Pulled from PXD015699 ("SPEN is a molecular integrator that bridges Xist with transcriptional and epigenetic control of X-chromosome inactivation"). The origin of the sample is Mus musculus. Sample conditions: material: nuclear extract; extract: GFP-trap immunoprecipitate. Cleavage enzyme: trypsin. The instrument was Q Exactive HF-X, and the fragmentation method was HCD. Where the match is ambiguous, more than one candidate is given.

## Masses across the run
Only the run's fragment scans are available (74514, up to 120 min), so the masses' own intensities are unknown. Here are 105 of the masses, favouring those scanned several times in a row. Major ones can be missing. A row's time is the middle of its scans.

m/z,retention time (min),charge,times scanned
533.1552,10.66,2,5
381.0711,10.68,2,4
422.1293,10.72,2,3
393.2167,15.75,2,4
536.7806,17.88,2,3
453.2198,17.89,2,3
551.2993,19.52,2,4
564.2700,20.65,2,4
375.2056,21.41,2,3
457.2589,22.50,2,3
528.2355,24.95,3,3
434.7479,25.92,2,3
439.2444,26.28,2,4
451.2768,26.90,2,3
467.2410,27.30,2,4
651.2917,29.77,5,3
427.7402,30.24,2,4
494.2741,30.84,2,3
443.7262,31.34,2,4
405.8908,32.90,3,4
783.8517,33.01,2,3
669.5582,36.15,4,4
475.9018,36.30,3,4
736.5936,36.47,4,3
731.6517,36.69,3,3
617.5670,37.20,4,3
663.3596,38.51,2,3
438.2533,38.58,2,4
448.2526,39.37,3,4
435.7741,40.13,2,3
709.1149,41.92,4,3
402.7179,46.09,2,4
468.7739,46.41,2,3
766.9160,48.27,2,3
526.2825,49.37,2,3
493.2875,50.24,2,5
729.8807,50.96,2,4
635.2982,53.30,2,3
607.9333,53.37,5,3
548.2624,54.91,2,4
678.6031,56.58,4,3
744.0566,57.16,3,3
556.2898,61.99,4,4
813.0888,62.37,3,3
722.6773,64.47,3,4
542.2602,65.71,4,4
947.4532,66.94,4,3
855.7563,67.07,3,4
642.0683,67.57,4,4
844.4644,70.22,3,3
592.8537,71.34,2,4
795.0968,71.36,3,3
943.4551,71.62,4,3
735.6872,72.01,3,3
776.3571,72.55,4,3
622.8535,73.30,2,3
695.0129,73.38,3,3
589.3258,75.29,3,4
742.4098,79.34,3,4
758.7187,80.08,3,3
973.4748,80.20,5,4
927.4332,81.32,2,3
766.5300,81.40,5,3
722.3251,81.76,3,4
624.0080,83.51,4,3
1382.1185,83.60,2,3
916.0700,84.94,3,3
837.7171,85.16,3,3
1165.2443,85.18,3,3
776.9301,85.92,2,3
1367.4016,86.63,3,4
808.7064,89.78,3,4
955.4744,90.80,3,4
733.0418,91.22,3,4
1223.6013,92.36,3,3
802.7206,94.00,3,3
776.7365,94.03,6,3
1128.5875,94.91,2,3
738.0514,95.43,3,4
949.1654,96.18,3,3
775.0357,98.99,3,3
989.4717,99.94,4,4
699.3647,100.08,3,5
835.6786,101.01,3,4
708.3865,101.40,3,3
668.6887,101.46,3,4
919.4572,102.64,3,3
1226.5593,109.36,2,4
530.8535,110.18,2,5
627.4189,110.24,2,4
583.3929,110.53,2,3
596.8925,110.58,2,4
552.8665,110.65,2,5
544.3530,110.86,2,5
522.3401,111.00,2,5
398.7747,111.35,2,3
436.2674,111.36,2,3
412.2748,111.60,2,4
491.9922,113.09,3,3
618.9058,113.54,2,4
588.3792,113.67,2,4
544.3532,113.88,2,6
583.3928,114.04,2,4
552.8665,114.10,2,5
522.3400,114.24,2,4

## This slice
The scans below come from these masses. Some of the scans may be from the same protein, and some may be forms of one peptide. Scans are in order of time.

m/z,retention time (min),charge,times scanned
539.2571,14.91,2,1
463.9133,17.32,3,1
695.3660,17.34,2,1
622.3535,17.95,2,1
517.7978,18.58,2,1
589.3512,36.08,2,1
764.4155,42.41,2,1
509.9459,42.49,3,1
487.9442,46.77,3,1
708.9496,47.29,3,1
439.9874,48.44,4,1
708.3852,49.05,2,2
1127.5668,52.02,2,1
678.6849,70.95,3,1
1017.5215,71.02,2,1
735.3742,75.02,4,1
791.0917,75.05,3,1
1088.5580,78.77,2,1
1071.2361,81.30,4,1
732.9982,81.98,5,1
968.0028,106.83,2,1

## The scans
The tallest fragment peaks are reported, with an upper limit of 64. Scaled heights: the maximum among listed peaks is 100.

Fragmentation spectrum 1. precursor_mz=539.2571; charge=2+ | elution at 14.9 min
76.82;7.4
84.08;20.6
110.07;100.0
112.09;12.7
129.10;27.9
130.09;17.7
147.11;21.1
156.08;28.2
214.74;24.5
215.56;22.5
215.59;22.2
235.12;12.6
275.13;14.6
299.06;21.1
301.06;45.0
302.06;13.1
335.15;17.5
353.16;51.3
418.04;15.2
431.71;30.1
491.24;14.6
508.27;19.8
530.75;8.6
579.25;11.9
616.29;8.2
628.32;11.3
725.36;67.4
Labelled peaks: {"y(1) +K": 147.11, "y(5)": 491.24, "y(7) +PH": 725.36, "y(8) 2+ +H": 431.71, "b(3) +TNH": 353.16, "y(1)-H2O": 129.10, "y(1)-NH3": 130.09, "b(3)-H2O": 335.15, "prec-NH3 2+": 530.75, "internal HP": 235.12, "internal PHSAGE": 579.25, "imm. K-NH3": 84.08, "imm. H": 110.07}
Ranking:
1. TNHPHSAGEK (strong, 90%)

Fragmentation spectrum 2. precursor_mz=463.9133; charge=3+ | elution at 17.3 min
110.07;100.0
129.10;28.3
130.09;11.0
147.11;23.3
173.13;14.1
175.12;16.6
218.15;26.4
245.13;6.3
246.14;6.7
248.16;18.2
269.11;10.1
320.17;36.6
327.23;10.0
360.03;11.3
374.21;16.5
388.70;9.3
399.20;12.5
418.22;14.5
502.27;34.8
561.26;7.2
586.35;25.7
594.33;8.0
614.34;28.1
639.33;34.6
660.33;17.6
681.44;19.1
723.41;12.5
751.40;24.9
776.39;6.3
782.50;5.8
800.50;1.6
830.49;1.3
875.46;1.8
Labelled peaks: {"y(1) +R": 175.12, "y(3) +AQ": 374.21, "y(4) +Q": 502.27, "y(5) +H": 639.33, "y(5) 2+": 320.17, "y(6) +H": 776.39, "y(6) 2+": 388.70, "y(7) +V": 875.46, "b(4)": 418.22, "b(6) +PV": 614.34, "b(7) +H": 751.40, "a(6)": 586.35, "a(7)": 723.41, "imm. H": 110.07}
Ranking:
1. RFGGPVHHQAQR (very strong, 99%)

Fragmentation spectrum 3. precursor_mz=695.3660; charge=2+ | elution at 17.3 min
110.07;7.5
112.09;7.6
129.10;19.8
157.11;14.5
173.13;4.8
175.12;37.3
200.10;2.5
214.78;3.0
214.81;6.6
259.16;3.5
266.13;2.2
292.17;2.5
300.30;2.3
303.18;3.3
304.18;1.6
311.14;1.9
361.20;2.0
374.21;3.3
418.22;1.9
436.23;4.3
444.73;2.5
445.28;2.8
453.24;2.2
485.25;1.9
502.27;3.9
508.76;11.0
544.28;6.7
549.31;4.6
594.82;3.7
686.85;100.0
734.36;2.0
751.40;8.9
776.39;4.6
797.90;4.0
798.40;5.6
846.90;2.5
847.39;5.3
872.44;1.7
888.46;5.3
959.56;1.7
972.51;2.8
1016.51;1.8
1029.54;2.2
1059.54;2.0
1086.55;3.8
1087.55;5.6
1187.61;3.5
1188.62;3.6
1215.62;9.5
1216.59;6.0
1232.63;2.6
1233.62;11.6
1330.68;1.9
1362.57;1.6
Same neutral mass as scan 2, in a different charge state and at about the same time. Shared peaks include scan 2's b(4), b(7), y(1), y(3), y(4) and y(6).
Labelled peaks: {"y(1) +R": 175.12, "y(2) +Q": 303.18, "y(3) +A": 374.21, "y(4) +Q": 502.27, "y(6) +HH": 776.39, "y(8) +PV": 972.51, "y(9) +G": 1029.54, "y(10) +G": 1086.55, "y(11) +F": 1233.62, "b(2) +RF": 304.18, "b(3) +G": 361.20, "b(4) +G": 418.22, "b(7) +PVH": 751.40, "b(8) +H": 888.46, "b(8) 2+": 444.73, "b(9) +Q": 1016.51, "b(9) 2+": 508.76, "b(10) +A": 1087.55, "b(10) 2+": 544.28, "b(11) +Q": 1215.62, "y(1)-H2O": 157.11, "y(4)-NH3": 485.25, "y(11)-NH3": 1216.59, "b(7)-NH3": 734.36, "a(11)": 1187.61, "prec-NH3 2+": 686.85, "internal QA": 200.10, "internal HQ": 266.13, "imm. H": 110.07, "imm. R-NH3": 112.09, "a(11) M+1": 1188.62}
Ranking:
1. RFGGPVHHQAQR (very strong, 99%)

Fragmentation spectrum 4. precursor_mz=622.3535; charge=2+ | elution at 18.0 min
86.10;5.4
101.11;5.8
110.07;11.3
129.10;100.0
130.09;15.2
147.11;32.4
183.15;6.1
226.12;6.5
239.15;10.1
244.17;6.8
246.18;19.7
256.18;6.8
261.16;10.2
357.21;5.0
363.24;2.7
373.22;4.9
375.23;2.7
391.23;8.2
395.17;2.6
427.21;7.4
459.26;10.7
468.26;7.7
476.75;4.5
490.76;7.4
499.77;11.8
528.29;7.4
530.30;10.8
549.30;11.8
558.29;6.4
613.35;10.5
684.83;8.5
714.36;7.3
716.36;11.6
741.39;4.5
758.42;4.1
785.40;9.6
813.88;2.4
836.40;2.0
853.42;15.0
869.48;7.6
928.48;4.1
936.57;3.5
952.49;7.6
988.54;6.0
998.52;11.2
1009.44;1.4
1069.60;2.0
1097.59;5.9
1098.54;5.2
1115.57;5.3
Labelled peaks: {"y(1) +K": 147.11, "y(2) +V": 246.18, "y(3) +E": 375.23, "y(9)": 988.54, "b(2) +VR": 256.18, "b(4) +PD": 468.26, "b(7) +ATT": 741.39, "b(8) +K": 869.48, "b(9) +E": 998.52, "b(9) 2+": 499.77, "b(10) +V": 1097.59, "b(10) 2+": 549.30, "y(1)-H2O": 129.10, "y(1)-NH3": 130.09, "y(3)-H2O": 357.21, "b(2)-NH3": 239.15, "b(9)-H2O 2+": 490.76, "a(10)": 1069.60, "prec-H2O 2+": 613.35, "imm. K": 101.11}
Ranking:
1. VRPDATTKEVK (very strong, 99%)

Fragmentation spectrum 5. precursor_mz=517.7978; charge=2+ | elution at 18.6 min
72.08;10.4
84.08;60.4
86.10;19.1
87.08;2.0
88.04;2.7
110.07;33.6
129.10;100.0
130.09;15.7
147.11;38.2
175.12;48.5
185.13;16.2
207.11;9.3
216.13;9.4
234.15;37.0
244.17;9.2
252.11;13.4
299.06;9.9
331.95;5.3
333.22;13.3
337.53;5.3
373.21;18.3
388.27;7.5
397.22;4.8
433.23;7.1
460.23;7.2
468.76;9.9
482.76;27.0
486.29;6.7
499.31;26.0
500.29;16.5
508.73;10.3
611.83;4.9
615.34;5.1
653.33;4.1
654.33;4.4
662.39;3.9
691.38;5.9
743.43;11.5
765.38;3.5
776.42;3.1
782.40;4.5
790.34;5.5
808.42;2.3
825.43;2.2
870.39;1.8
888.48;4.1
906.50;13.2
Labelled peaks: {"y(1) +K": 147.11, "y(3) +PE": 373.21, "y(4) +L": 486.29, "y(5) +E": 615.34, "y(6) +K": 743.43, "y(7) +Y": 906.50, "b(5)": 662.39, "b(7) +PE": 888.48, "y(1)-H2O": 129.10, "y(1)-NH3": 130.09, "imm. K-NH3": 84.08, "imm. L/I": 86.10}
Ranking:
1. KYKELPEK (very strong, 99%)

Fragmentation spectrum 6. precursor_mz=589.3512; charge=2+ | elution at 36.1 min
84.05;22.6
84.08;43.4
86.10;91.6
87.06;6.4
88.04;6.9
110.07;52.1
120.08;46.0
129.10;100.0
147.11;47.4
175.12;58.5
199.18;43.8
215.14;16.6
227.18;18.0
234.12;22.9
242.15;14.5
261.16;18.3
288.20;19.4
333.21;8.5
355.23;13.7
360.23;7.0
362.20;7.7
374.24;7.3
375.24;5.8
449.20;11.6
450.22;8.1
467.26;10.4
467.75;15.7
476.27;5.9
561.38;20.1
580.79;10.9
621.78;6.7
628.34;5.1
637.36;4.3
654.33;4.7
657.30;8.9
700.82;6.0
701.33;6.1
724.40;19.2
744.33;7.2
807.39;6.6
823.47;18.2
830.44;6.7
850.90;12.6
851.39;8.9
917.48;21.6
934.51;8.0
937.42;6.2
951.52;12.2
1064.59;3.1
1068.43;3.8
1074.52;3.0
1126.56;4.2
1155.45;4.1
Labelled peaks: {"y(1) +K": 147.11, "y(2) +N": 261.16, "y(3) +T": 362.20, "y(5) +FK": 637.36, "y(6) +S": 724.40, "y(7) +V": 823.47, "y(8) +Q": 951.52, "y(8) 2+": 476.27, "y(9) +L": 1064.59, "b(2) +IL": 227.18, "b(3) +Q": 355.23, "y(1)-H2O": 129.10, "y(8)-NH3": 934.51, "y(8)-H2O 2+": 467.26, "y(8)-NH3 2+": 467.75, "a(2)": 199.18, "internal LQ": 242.15, "imm. Q-NH3": 84.05, "imm. K-NH3": 84.08, "imm. L/I": 86.10, "imm. N": 87.06, "imm. F": 120.08}
Ranking:
1. ILQVSFKTNK (very strong, 99%)

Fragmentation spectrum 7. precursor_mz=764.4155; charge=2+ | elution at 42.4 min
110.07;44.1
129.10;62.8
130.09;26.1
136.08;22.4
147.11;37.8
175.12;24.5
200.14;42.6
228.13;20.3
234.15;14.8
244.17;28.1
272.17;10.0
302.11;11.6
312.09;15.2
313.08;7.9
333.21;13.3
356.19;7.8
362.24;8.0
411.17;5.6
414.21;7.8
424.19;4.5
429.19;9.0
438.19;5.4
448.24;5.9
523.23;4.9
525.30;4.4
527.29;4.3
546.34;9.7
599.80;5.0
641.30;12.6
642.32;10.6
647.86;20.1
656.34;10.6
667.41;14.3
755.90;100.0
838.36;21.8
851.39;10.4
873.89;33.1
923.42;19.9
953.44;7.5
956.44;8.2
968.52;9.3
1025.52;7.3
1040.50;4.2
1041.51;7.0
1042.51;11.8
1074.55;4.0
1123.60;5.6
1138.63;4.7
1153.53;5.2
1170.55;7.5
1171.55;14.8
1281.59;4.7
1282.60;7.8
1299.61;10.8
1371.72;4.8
Labelled peaks: {"y(12)": 1371.72, "b(3) +RQE": 414.21, "b(4) +L": 527.29, "b(5) +E": 656.34, "b(8) +QAL": 968.52, "b(9) +G": 1025.52, "b(10) +I": 1138.63, "b(11) 2+ +R": 647.86, "prec-NH3 2+": 755.90}
Ranking:
1. RQELEQALGIRNT (very strong, 99%)

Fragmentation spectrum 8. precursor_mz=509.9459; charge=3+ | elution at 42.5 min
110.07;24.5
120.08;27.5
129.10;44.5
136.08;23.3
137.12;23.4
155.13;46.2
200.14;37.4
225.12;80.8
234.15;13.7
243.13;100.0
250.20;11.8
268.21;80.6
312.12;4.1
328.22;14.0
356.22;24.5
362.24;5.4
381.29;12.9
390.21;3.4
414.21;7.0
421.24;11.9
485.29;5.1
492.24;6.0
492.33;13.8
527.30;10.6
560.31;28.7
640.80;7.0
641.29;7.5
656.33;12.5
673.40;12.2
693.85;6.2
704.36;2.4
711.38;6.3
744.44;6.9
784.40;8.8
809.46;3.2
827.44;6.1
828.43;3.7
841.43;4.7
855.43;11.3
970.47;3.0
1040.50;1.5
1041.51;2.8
Same neutral mass as scan 7, at another charge and at about the same time. The peaks in common include that scan's b(3), b(4) and b(5).
Labelled peaks: {"y(3) +RNT": 390.21, "y(5) +GI": 560.31, "y(6) +L": 673.40, "y(7) +A": 744.44, "b(3) +RQE": 414.21, "b(4) +L": 527.30, "b(5) +E": 656.33, "b(6) +Q": 784.40, "b(7) +A": 855.43, "y(4)-H2O": 485.29, "a(7)": 827.44}
Ranking:
1. RQELEQALGIRNT (strong, 90%)

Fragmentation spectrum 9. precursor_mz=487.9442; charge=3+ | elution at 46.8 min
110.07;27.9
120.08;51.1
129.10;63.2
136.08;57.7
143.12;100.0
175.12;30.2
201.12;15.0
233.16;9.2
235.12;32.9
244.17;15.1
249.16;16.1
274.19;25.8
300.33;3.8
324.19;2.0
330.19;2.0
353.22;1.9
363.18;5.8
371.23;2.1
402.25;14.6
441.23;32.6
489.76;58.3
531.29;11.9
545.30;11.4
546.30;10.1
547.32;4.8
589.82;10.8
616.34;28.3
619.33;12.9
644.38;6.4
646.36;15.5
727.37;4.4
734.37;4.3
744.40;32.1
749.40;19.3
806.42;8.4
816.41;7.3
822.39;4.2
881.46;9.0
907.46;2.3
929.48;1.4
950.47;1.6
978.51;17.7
Labelled peaks: {"y(1) +R": 175.12, "y(5)": 545.30, "y(6) +A": 616.34, "y(7) +Q": 744.40, "y(8) +H": 881.46, "y(8) 2+": 441.23, "y(9) +P": 978.51, "y(9) 2+": 489.76, "y(10) 2+ +L": 546.30, "y(11) 2+ +S": 589.82, "y(12) 2+ +L": 646.36, "b(4)": 371.23, "y(7)-NH3": 727.37, "b(4)-H2O": 353.22, "a(2)": 143.12, "internal LS": 201.12, "internal PH": 235.12, "internal PHQ": 363.18, "imm. H": 110.07}
Ranking:
1. GILSLPHQASPVSR (very strong, 99%)

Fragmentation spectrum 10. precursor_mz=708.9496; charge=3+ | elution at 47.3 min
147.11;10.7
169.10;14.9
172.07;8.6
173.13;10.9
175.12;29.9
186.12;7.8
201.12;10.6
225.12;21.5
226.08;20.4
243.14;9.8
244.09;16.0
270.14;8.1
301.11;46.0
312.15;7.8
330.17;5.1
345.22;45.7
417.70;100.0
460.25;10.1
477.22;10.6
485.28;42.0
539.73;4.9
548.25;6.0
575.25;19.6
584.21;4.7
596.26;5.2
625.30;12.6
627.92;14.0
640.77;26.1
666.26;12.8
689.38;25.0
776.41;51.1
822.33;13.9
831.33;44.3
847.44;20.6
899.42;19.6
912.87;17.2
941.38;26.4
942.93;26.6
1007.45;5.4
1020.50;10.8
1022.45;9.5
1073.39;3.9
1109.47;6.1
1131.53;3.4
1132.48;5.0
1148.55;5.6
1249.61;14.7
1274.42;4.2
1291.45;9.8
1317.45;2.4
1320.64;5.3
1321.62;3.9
Labelled peaks: {"y(1) +R": 175.12, "y(3) +IG": 345.22, "y(4) +D": 460.25, "y(7) 2+ +CRD": 417.70, "y(9) 2+ +ED": 539.73, "y(10) 2+ +A": 575.25, "y(11) 2+ +M": 640.77, "y(14) 2+ +EDH": 831.33, "y(15) 2+ +Y": 912.87, "y(16) 2+ +G": 941.38, "y(16) 3+": 627.92, "b(2) +[Acetyl]-SN": 244.09, "b(3) +G": 301.11, "b(11)": 1291.45, "y(10)-NH3": 1132.48, "y(14)-H2O 2+": 822.33, "b(2)-H2O": 226.08, "b(11)-NH3": 1274.42, "internal NG": 172.07}
Ranking:
1. [Acetyl]-SNGYEDHMAEDCRDDIGR (very strong, 99%)

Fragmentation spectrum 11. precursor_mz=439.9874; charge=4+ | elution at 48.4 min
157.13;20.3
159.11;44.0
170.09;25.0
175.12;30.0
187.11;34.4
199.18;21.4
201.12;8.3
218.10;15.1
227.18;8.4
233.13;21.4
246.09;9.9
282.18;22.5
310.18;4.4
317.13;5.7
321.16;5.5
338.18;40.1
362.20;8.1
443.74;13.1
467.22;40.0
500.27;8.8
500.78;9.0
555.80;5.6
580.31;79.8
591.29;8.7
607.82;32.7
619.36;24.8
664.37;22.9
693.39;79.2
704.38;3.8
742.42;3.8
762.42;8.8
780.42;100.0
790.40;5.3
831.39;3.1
Labelled peaks: {"y(1) +R": 175.12, "y(6) 2+": 362.20, "y(7) 2+ +Y": 443.74, "y(8) 2+ +L": 500.27, "y(10) 2+ +SQ": 607.82, "y(11) 2+ +L": 664.37, "b(2) +NM": 246.09, "b(3) +A": 317.13, "y(9)-NH3 2+": 555.80, "a(2)": 218.10, "y(8) 2+ M+1": 500.78}
Ranking:
1. NMALLSQLYHSPARR (very strong, 99%)

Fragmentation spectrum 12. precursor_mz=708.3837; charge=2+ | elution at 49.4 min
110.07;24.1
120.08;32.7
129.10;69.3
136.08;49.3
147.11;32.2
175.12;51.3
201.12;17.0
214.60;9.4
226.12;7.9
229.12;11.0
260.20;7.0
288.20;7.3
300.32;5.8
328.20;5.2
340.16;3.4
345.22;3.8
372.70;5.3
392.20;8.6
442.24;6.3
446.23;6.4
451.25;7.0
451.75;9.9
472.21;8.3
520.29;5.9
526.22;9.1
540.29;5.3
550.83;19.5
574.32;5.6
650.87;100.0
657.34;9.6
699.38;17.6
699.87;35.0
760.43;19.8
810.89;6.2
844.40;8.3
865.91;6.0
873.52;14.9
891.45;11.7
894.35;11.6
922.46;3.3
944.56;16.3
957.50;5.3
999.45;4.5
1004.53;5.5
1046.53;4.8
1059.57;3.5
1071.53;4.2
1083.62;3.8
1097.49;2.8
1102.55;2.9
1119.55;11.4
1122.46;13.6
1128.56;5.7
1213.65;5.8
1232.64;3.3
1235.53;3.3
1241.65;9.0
Labelled peaks: {"y(1) +R": 175.12, "y(2) +L": 288.20, "y(3) +G": 345.22, "y(7)": 760.43, "y(8) +I": 873.52, "y(9) +A": 944.56, "y(10) 2+ +R": 550.83, "y(12) 2+ +AE": 650.87, "b(4)": 472.21, "b(9)": 957.50, "b(11) +NG": 1128.56, "b(12) +L": 1241.65, "y(3)-NH3": 328.20, "y(4)-NH3": 442.24, "y(10)-NH3": 1083.62, "b(5)-NH3": 526.22, "a(12)": 1213.65, "prec-H2O 2+": 699.38, "prec-NH3 2+": 699.87, "internal IS": 201.12}
Ranking:
1. DAERAISTLNGLR (very strong, 99%)
Another precursor seems to contribute: KDDEENYLDLFSHKNMK, 3+, precursor 709.33. Ions: y(1) 147.11, y(3) 392.20, y(4) 520.29, y(7) 891.45, b(7) 894.35, y(8) 1004.53, y(9) 1119.55, b(9) 1122.46, y(10) 1232.64

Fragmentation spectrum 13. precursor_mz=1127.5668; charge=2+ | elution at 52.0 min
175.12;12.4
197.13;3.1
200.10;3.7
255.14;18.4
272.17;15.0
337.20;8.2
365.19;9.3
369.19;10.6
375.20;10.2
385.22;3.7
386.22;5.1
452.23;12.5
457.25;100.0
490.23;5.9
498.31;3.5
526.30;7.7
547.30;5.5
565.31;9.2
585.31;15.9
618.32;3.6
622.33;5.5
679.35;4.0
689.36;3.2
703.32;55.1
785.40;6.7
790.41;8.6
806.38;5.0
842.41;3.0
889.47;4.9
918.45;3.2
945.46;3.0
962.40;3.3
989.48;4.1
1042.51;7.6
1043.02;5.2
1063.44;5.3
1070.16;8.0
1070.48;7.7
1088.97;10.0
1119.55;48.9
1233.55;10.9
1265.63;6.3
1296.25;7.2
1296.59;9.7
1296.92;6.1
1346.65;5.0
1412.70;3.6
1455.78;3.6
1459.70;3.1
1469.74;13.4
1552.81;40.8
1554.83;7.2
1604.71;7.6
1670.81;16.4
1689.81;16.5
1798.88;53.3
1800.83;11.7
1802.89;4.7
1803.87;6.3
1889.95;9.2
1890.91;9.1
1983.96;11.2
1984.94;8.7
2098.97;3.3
Labelled peaks: {"y(1) +R": 175.12, "y(3) +AE": 375.20, "y(4) +D": 490.23, "y(5) +K": 618.32, "y(6) +A": 689.36, "y(7) +T": 790.41, "y(8) +V": 889.47, "y(11) +VNY": 1265.63, "y(12) +F": 1412.70, "y(13) +G": 1469.74, "y(15) +GY": 1689.81, "y(16) +L": 1802.89, "y(17) +S": 1889.95, "y(17) 2+": 945.46, "y(19) 2+ +GH": 1042.51, "b(4)": 365.19, "b(5) +S": 452.23, "b(6) +L": 565.31, "b(7) +G": 622.33, "b(8) +Y": 785.40, "b(9) +G": 842.41, "b(10) +F": 989.48, "b(6)-H2O": 547.30, "a(4)": 337.20}
Ranking:
1. VAGHSLGYGFVNYVTAKDAER (very strong, 99%)

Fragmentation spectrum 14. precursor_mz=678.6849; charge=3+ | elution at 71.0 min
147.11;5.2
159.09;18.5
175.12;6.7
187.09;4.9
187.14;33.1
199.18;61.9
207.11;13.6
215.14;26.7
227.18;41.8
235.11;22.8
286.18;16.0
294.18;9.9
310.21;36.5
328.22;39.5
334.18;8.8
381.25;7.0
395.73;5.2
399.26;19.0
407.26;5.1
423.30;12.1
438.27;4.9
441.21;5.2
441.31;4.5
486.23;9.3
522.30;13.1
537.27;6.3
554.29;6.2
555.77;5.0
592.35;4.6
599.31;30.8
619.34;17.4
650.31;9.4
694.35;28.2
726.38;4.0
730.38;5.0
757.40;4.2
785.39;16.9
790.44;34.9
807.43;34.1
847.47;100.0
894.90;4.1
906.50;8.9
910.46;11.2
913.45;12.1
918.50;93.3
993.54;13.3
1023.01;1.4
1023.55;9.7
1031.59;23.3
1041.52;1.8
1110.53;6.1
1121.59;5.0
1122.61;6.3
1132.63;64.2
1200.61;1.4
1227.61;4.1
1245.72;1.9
Labelled peaks: {"y(1) +R": 175.12, "y(4) +YLA": 522.30, "y(6) +GD": 694.35, "y(7) +I": 807.43, "y(8) +V": 906.50, "y(9) +S": 993.54, "y(10) +Q": 1121.59, "b(4)": 486.23, "b(5) +I": 599.31, "b(6) +W": 785.39, "b(7) +Q": 913.45, "b(10) +QSV": 1227.61, "b(4)-NH3 2+": 235.11, "b(9)-H2O": 1110.53, "b(9)-H2O 2+": 555.77, "a(6)": 757.40, "imm. W": 159.09}
Ranking:
1. RAEEIWQQSVIGDYLAR (very strong, 99%)
Another precursor seems to contribute: YAVLYQPLFDK, 2+, precursor 678.86. Ions: y(1) 147.11, b(3) 334.18, y(5) 619.34, y(7) 910.46, y(8) 1023.55, y(9) 1122.61

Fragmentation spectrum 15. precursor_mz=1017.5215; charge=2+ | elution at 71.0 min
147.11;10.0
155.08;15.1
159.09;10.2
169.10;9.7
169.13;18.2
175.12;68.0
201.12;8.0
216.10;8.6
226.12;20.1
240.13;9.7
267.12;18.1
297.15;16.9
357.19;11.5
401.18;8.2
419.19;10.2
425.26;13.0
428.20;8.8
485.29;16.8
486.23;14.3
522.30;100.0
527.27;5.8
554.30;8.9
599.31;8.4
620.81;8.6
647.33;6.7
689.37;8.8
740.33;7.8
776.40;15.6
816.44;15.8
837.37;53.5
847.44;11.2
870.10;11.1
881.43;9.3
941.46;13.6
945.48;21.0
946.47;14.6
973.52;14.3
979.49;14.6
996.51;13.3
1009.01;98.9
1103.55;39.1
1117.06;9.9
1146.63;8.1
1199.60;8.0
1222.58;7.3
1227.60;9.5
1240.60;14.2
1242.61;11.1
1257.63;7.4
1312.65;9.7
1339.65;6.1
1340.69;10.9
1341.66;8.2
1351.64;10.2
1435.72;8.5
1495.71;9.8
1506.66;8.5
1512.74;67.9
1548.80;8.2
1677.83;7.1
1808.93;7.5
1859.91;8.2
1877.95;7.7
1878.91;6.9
The same neutral mass as scan 14, at another charge and at about the same time. Shared peaks include scan 14's b(4), b(5), b(10), y(1) and y(4).
Labelled peaks: {"y(1) +R": 175.12, "y(4) +YLA": 522.30, "y(12)": 1435.72, "y(13) +I": 1548.80, "y(14) +E": 1677.83, "y(16) +AE": 1877.95, "b(3) +RAE": 357.19, "b(4) +E": 486.23, "b(5) +I": 599.31, "b(10)": 1227.60, "b(11) +I": 1340.69, "b(13) +GD": 1512.74, "b(16) +YLA": 1859.91, "b(13)-NH3": 1495.71, "prec-NH3 2+": 1009.01, "internal QS": 216.10, "imm. W": 159.09}
Ranking:
1. RAEEIWQQSVIGDYLAR (very strong, 99%)

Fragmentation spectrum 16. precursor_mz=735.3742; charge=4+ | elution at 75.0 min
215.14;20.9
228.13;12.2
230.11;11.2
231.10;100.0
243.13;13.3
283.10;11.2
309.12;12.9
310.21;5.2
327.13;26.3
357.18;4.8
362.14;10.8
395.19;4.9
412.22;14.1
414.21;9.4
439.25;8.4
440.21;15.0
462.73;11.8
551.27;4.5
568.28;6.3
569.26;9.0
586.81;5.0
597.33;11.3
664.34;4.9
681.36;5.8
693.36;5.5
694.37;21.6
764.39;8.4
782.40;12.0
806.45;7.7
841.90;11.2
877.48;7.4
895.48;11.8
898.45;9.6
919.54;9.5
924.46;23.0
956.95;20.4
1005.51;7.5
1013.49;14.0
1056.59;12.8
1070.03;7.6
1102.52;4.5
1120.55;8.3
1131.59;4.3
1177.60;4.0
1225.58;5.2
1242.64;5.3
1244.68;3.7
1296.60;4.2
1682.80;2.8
Labelled peaks: {"y(2) +PD": 231.10, "y(3) +M": 362.14, "y(7) 2+": 414.21, "y(8) +P": 924.46, "y(8) 2+": 462.73, "y(11) +ATE": 1225.58, "y(12) +A": 1296.60, "y(15) +EEK": 1682.80, "y(15) 2+": 841.90, "y(17) 2+ +TE": 956.95, "y(18) 2+ +L": 1013.49, "y(19) 2+ +L": 1070.03, "y(20) 2+ +T": 1120.55, "b(2) +QT": 230.11, "b(3)-NH3": 327.13, "b(4)-NH3": 440.21, "b(5)-H2O": 568.28, "b(5)-NH3": 569.26, "b(6)-H2O": 681.36, "b(7)-H2O": 782.40, "b(8)-H2O": 895.48, "internal LT": 215.14, "internal NL": 228.13, "internal LE": 243.13, "internal NLE": 357.18, "internal PLKSHM": 694.37}
Ranking:
1. QTNLELTLLTEEEKAATEPLKSHMPD (strong, 90%)

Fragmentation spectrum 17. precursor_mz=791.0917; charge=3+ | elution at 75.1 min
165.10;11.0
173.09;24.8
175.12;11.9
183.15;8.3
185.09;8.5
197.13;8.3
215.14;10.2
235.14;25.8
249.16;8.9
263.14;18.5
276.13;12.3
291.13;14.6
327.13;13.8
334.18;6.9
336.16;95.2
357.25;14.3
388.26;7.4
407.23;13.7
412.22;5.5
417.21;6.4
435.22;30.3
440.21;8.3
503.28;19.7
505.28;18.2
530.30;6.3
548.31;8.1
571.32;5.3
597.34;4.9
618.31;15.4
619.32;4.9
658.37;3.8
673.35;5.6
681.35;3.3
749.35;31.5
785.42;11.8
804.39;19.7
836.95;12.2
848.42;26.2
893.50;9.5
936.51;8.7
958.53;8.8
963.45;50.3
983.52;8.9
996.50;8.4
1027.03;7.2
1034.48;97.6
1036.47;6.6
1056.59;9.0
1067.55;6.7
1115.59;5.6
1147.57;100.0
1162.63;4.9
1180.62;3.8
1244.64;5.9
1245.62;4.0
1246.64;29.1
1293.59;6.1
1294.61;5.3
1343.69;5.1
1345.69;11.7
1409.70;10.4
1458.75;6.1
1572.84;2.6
Against scan 16, this peptide measures about 567.21 Da lighter. Moved by the same mass, divided by the ion's charge: that scan's y(8) to 357.25 (y(3) here), y(11) to 658.37 (y(6) here), y(15) to 1115.59 (y(10) here), y(17) 2+ to 673.35 (y(12) 2+ here), y(20) 2+ to 836.95 (y(15) 2+ here).
Labelled peaks: {"y(3) +PLK": 357.25, "y(6) +ATE": 658.37, "y(10)": 1115.59, "y(11) +E": 1244.64, "y(12) +T": 1345.69, "y(12) 2+": 673.35, "y(13) +L": 1458.75, "y(15) 2+ +TL": 836.95, "y(16) 2+ +L": 893.50, "b(3)-NH3": 327.13, "b(4)-NH3": 440.21, "b(6)-H2O": 681.35, "prec-NH3 3+": 785.42}
Ranking:
1. QTNLELTLLTEEEKAATEPLK (strong, 90%)
Another precursor seems to contribute: TAYVLADVMDDQLK, 2+, precursor 791.40. Ions: b(2) 173.09, b(3) 336.16, y(3) 388.26, b(4) 435.22, y(4) 503.28, b(5) 548.31, y(5) 618.31, y(6) 749.35, y(7) 848.42, y(8) 963.45, y(9) 1034.48, y(10) 1147.57, y(11) 1246.64, y(12) 1409.70

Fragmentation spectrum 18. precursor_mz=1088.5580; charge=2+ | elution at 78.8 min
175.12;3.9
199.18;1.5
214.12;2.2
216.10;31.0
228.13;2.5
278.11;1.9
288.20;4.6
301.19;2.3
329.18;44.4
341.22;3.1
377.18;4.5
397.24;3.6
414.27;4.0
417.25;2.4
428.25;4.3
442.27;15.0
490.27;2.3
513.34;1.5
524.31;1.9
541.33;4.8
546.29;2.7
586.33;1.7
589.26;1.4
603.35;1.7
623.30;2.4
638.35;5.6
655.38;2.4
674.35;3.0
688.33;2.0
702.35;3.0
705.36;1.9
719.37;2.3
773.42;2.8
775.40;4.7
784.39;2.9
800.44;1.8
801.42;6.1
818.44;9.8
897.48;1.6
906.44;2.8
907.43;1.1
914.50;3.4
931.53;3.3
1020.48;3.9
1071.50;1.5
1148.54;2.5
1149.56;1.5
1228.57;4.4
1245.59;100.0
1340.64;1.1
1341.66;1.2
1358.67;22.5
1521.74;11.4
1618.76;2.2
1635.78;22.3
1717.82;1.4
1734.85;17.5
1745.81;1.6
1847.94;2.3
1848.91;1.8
Labelled peaks: {"y(1) +R": 175.12, "y(2) +L": 288.20, "y(3) +E": 417.25, "y(4) +E": 546.29, "y(5) +Q": 674.35, "y(6) +T": 775.40, "y(7) +M": 906.44, "y(8) +N": 1020.48, "y(9) +Q": 1148.54, "y(10) +P": 1245.59, "y(10) 2+": 623.30, "y(11) +L": 1358.67, "y(12) +Y": 1521.74, "y(13) +N": 1635.78, "y(14) +V": 1734.85, "y(15) +I": 1847.94, "b(2) +TN": 216.10, "b(3) +L": 329.18, "b(4) +I": 442.27, "b(5) +V": 541.33, "b(6) +N": 655.38, "b(7) +Y": 818.44, "b(8) +L": 931.53, "y(10)-NH3": 1228.57, "y(13)-NH3": 1618.76, "y(14)-NH3": 1717.82, "b(5)-NH3": 524.31, "b(6)-NH3": 638.35, "b(7)-H2O": 800.44, "b(7)-NH3": 801.42, "b(8)-NH3": 914.50, "a(3)": 301.19, "a(4)": 414.27, "a(5)": 513.34, "internal VN": 214.12, "internal NL": 228.13, "internal NY": 278.11, "internal NLI": 341.22, "internal VNY": 377.18, "internal IVNY": 490.27}
Ranking:
1. TNLIVNYLPQNMTQEELR (very strong, 99%)

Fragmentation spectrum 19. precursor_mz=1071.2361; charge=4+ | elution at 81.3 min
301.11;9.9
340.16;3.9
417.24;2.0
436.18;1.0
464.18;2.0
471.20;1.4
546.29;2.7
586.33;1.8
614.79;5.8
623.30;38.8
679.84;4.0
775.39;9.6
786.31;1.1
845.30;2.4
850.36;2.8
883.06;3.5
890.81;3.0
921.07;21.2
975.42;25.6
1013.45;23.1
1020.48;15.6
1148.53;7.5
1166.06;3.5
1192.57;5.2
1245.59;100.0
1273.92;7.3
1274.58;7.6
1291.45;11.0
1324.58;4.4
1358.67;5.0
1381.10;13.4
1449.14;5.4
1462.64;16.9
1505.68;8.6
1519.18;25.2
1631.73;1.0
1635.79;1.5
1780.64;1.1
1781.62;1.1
Compared with scan 18, the neutral mass is about 2105.81 Da heavier. Shared peaks include scan 18's y(4), y(6), y(8), y(9), y(10), y(10) 2+, y(11) and y(13).
Labelled peaks: {"y(3) +ELR": 417.24, "y(4) +E": 546.29, "y(6) +TQ": 775.39, "y(8) +NM": 1020.48, "y(9) +Q": 1148.53, "y(10) +P": 1245.59, "y(10) 2+": 623.30, "y(11) +L": 1358.67, "y(11) 2+": 679.84, "y(13) +NY": 1635.79, "b(3) +[Acetyl]-SNG": 301.11, "b(4) +Y": 464.18, "b(7) +EDH": 845.30, "b(11)": 1291.45, "b(15) 2+": 890.81, "b(23) 3+": 883.06, "b(24) 2+ +N": 1381.10, "b(24) 3+": 921.07, "b(25) 2+ +Y": 1462.64, "b(25) 3+": 975.42, "b(26) 2+ +L": 1519.18, "b(28) 2+ +PQ": 1631.73, "y(10)-NH3 2+": 614.79, "a(4)": 436.18, "internal PQN": 340.16, "internal PQNM": 471.20}
Ranking:
1. [Acetyl]-SNGYEDHMAEDCRDDIGRTNLIVNYLPQNMTQEELR (strong, 90%)

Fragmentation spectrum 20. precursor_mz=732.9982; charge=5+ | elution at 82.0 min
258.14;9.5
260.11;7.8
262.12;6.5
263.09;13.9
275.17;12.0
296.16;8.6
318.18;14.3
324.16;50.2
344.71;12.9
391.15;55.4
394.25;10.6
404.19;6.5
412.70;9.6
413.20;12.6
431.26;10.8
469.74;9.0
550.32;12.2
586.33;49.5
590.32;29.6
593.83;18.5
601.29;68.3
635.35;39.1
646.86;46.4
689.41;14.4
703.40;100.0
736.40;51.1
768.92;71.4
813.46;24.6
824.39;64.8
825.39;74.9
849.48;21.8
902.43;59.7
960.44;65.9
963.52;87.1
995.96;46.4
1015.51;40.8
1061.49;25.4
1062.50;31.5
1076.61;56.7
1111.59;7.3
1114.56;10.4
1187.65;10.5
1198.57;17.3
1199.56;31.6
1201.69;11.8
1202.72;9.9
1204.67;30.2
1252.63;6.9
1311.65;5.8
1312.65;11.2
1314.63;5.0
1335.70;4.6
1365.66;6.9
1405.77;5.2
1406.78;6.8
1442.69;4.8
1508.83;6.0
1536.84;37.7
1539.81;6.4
Labelled peaks: {"y(2) +QK": 275.17, "y(5) +PND": 601.29, "y(8) +SVD": 902.43, "y(9) +I": 1015.51, "y(12) +NHV": 1365.66, "b(10) 2+": 590.32, "b(11) 2+ +L": 646.86, "b(12) 2+ +L": 703.40, "b(13) +M": 1536.84, "b(13) 2+": 768.92, "y(2)-NH3": 258.14, "internal PPE": 324.16, "internal PEPII": 550.32}
Ranking:
1. FSEIPQRLHALLMPPEPIIINHVISVDPNDQK (strong, 90%)

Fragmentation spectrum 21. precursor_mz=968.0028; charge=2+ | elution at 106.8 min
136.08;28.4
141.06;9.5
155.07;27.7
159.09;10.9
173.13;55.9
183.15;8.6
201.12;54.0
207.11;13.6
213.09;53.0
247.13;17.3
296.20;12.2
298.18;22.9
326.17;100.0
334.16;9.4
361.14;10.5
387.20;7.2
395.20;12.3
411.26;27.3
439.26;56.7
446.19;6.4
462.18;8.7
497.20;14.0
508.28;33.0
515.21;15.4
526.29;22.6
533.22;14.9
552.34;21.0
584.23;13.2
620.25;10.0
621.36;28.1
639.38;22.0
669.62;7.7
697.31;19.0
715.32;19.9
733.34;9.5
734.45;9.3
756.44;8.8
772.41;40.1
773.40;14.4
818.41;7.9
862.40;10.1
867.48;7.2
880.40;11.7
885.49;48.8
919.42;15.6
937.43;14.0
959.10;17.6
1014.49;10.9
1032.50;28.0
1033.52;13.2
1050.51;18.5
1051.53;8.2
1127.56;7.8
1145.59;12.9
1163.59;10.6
Labelled peaks: {"y(2) +LD": 247.13, "y(3) +S": 334.16, "y(7)": 772.41, "y(8) +I": 885.49, "b(4)": 361.14, "b(5) +T": 462.18, "b(6) +A": 533.22, "b(7) +S": 620.25, "b(8) +I": 733.34, "b(9) +F": 880.40, "b(10) +G": 937.43, "b(11) +I": 1050.51, "b(12) +I": 1163.59, "y(8)-H2O": 867.48, "b(6)-H2O": 515.21, "b(8)-H2O": 715.32, "b(9)-H2O": 862.40, "b(10)-H2O": 919.42, "b(11)-H2O": 1032.50, "b(12)-H2O": 1145.59, "internal IPD": 326.17, "internal IIPD": 439.26, "internal PDIIS": 526.29, "internal PDIISL": 639.38}
Ranking:
1. SSADTASIFGIIPDIISLD (very strong, 99%)

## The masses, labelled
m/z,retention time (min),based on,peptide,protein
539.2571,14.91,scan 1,TNHPHSAGEK,Ska2
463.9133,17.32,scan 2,RFGGPVHHQAQR,Elavl1
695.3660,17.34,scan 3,RFGGPVHHQAQR,Elavl1
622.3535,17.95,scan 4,VRPDATTKEVK,Ubtf
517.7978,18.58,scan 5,KYKELPEK,Ubtf
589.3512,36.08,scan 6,ILQVSFKTNK,Elavl1
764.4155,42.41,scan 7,RQELEQALGIRNT,Smarcd1
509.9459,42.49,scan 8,RQELEQALGIRNT,Smarcd1
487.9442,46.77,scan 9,GILSLPHQASPVSR,Pias1
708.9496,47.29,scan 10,[Acetyl]-SNGYEDHMAEDCRDDIGR,Elavl1
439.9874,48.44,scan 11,NMALLSQLYHSPARR,Elavl1
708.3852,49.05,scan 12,DAERAISTLNGLR,Elavl1
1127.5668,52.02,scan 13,VAGHSLGYGFVNYVTAKDAER,Elavl1
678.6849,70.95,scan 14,RAEEIWQQSVIGDYLAR,Ubtf
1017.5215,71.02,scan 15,RAEEIWQQSVIGDYLAR,Ubtf
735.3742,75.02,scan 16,QTNLELTLLTEEEKAATEPLKSHMPD,Ska2
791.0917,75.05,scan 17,QTNLELTLLTEEEKAATEPLK,Ska2
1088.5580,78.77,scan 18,TNLIVNYLPQNMTQEELR,Elavl1
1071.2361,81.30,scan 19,[Acetyl]-SNGYEDHMAEDCRDDIGRTNLIVNYLPQNMTQEELR,Elavl1
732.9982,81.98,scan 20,FSEIPQRLHALLMPPEPIIINHVISVDPNDQK,Smarcd1
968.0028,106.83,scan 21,SSADTASIFGIIPDIISLD,Pias1

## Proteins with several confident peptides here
- Scans 1, 16 and 17: 3 peptides of SKA complex subunit 2 (Ska2, Q9CR46). These scans cover residues 32-41 and 95-120 of its 120 residues.
- Scans 2, 3, 6, 10, 11, 12, 13, 18 and 19: 8 peptides of ELAV-like protein 1 (Elavl1, P70372). These scans cover residues 2-37, 56-85, 192-217 and 314-323 of its 326 residues.
- Scans 4, 5, 14 and 15: 3 peptides of Nucleolar transcription factor 1 (Ubtf, P25976). These scans cover residues 149-156, 217-227 and 487-503 of its 765 residues.
- Scans 7, 8 and 20: 2 peptides of SWI/SNF-related matrix-associated actin-dependent regulator of chromatin subfamily D member 1 (Smarcd1, Q61466). These scans cover residues 354-385 and 503-515 of its 515 residues.
- Scans 9 and 21: 2 peptides of E3 SUMO-protein ligase PIAS1 (Pias1, O88907). These scans cover residues 494-507 and 633-651 of its 651 residues.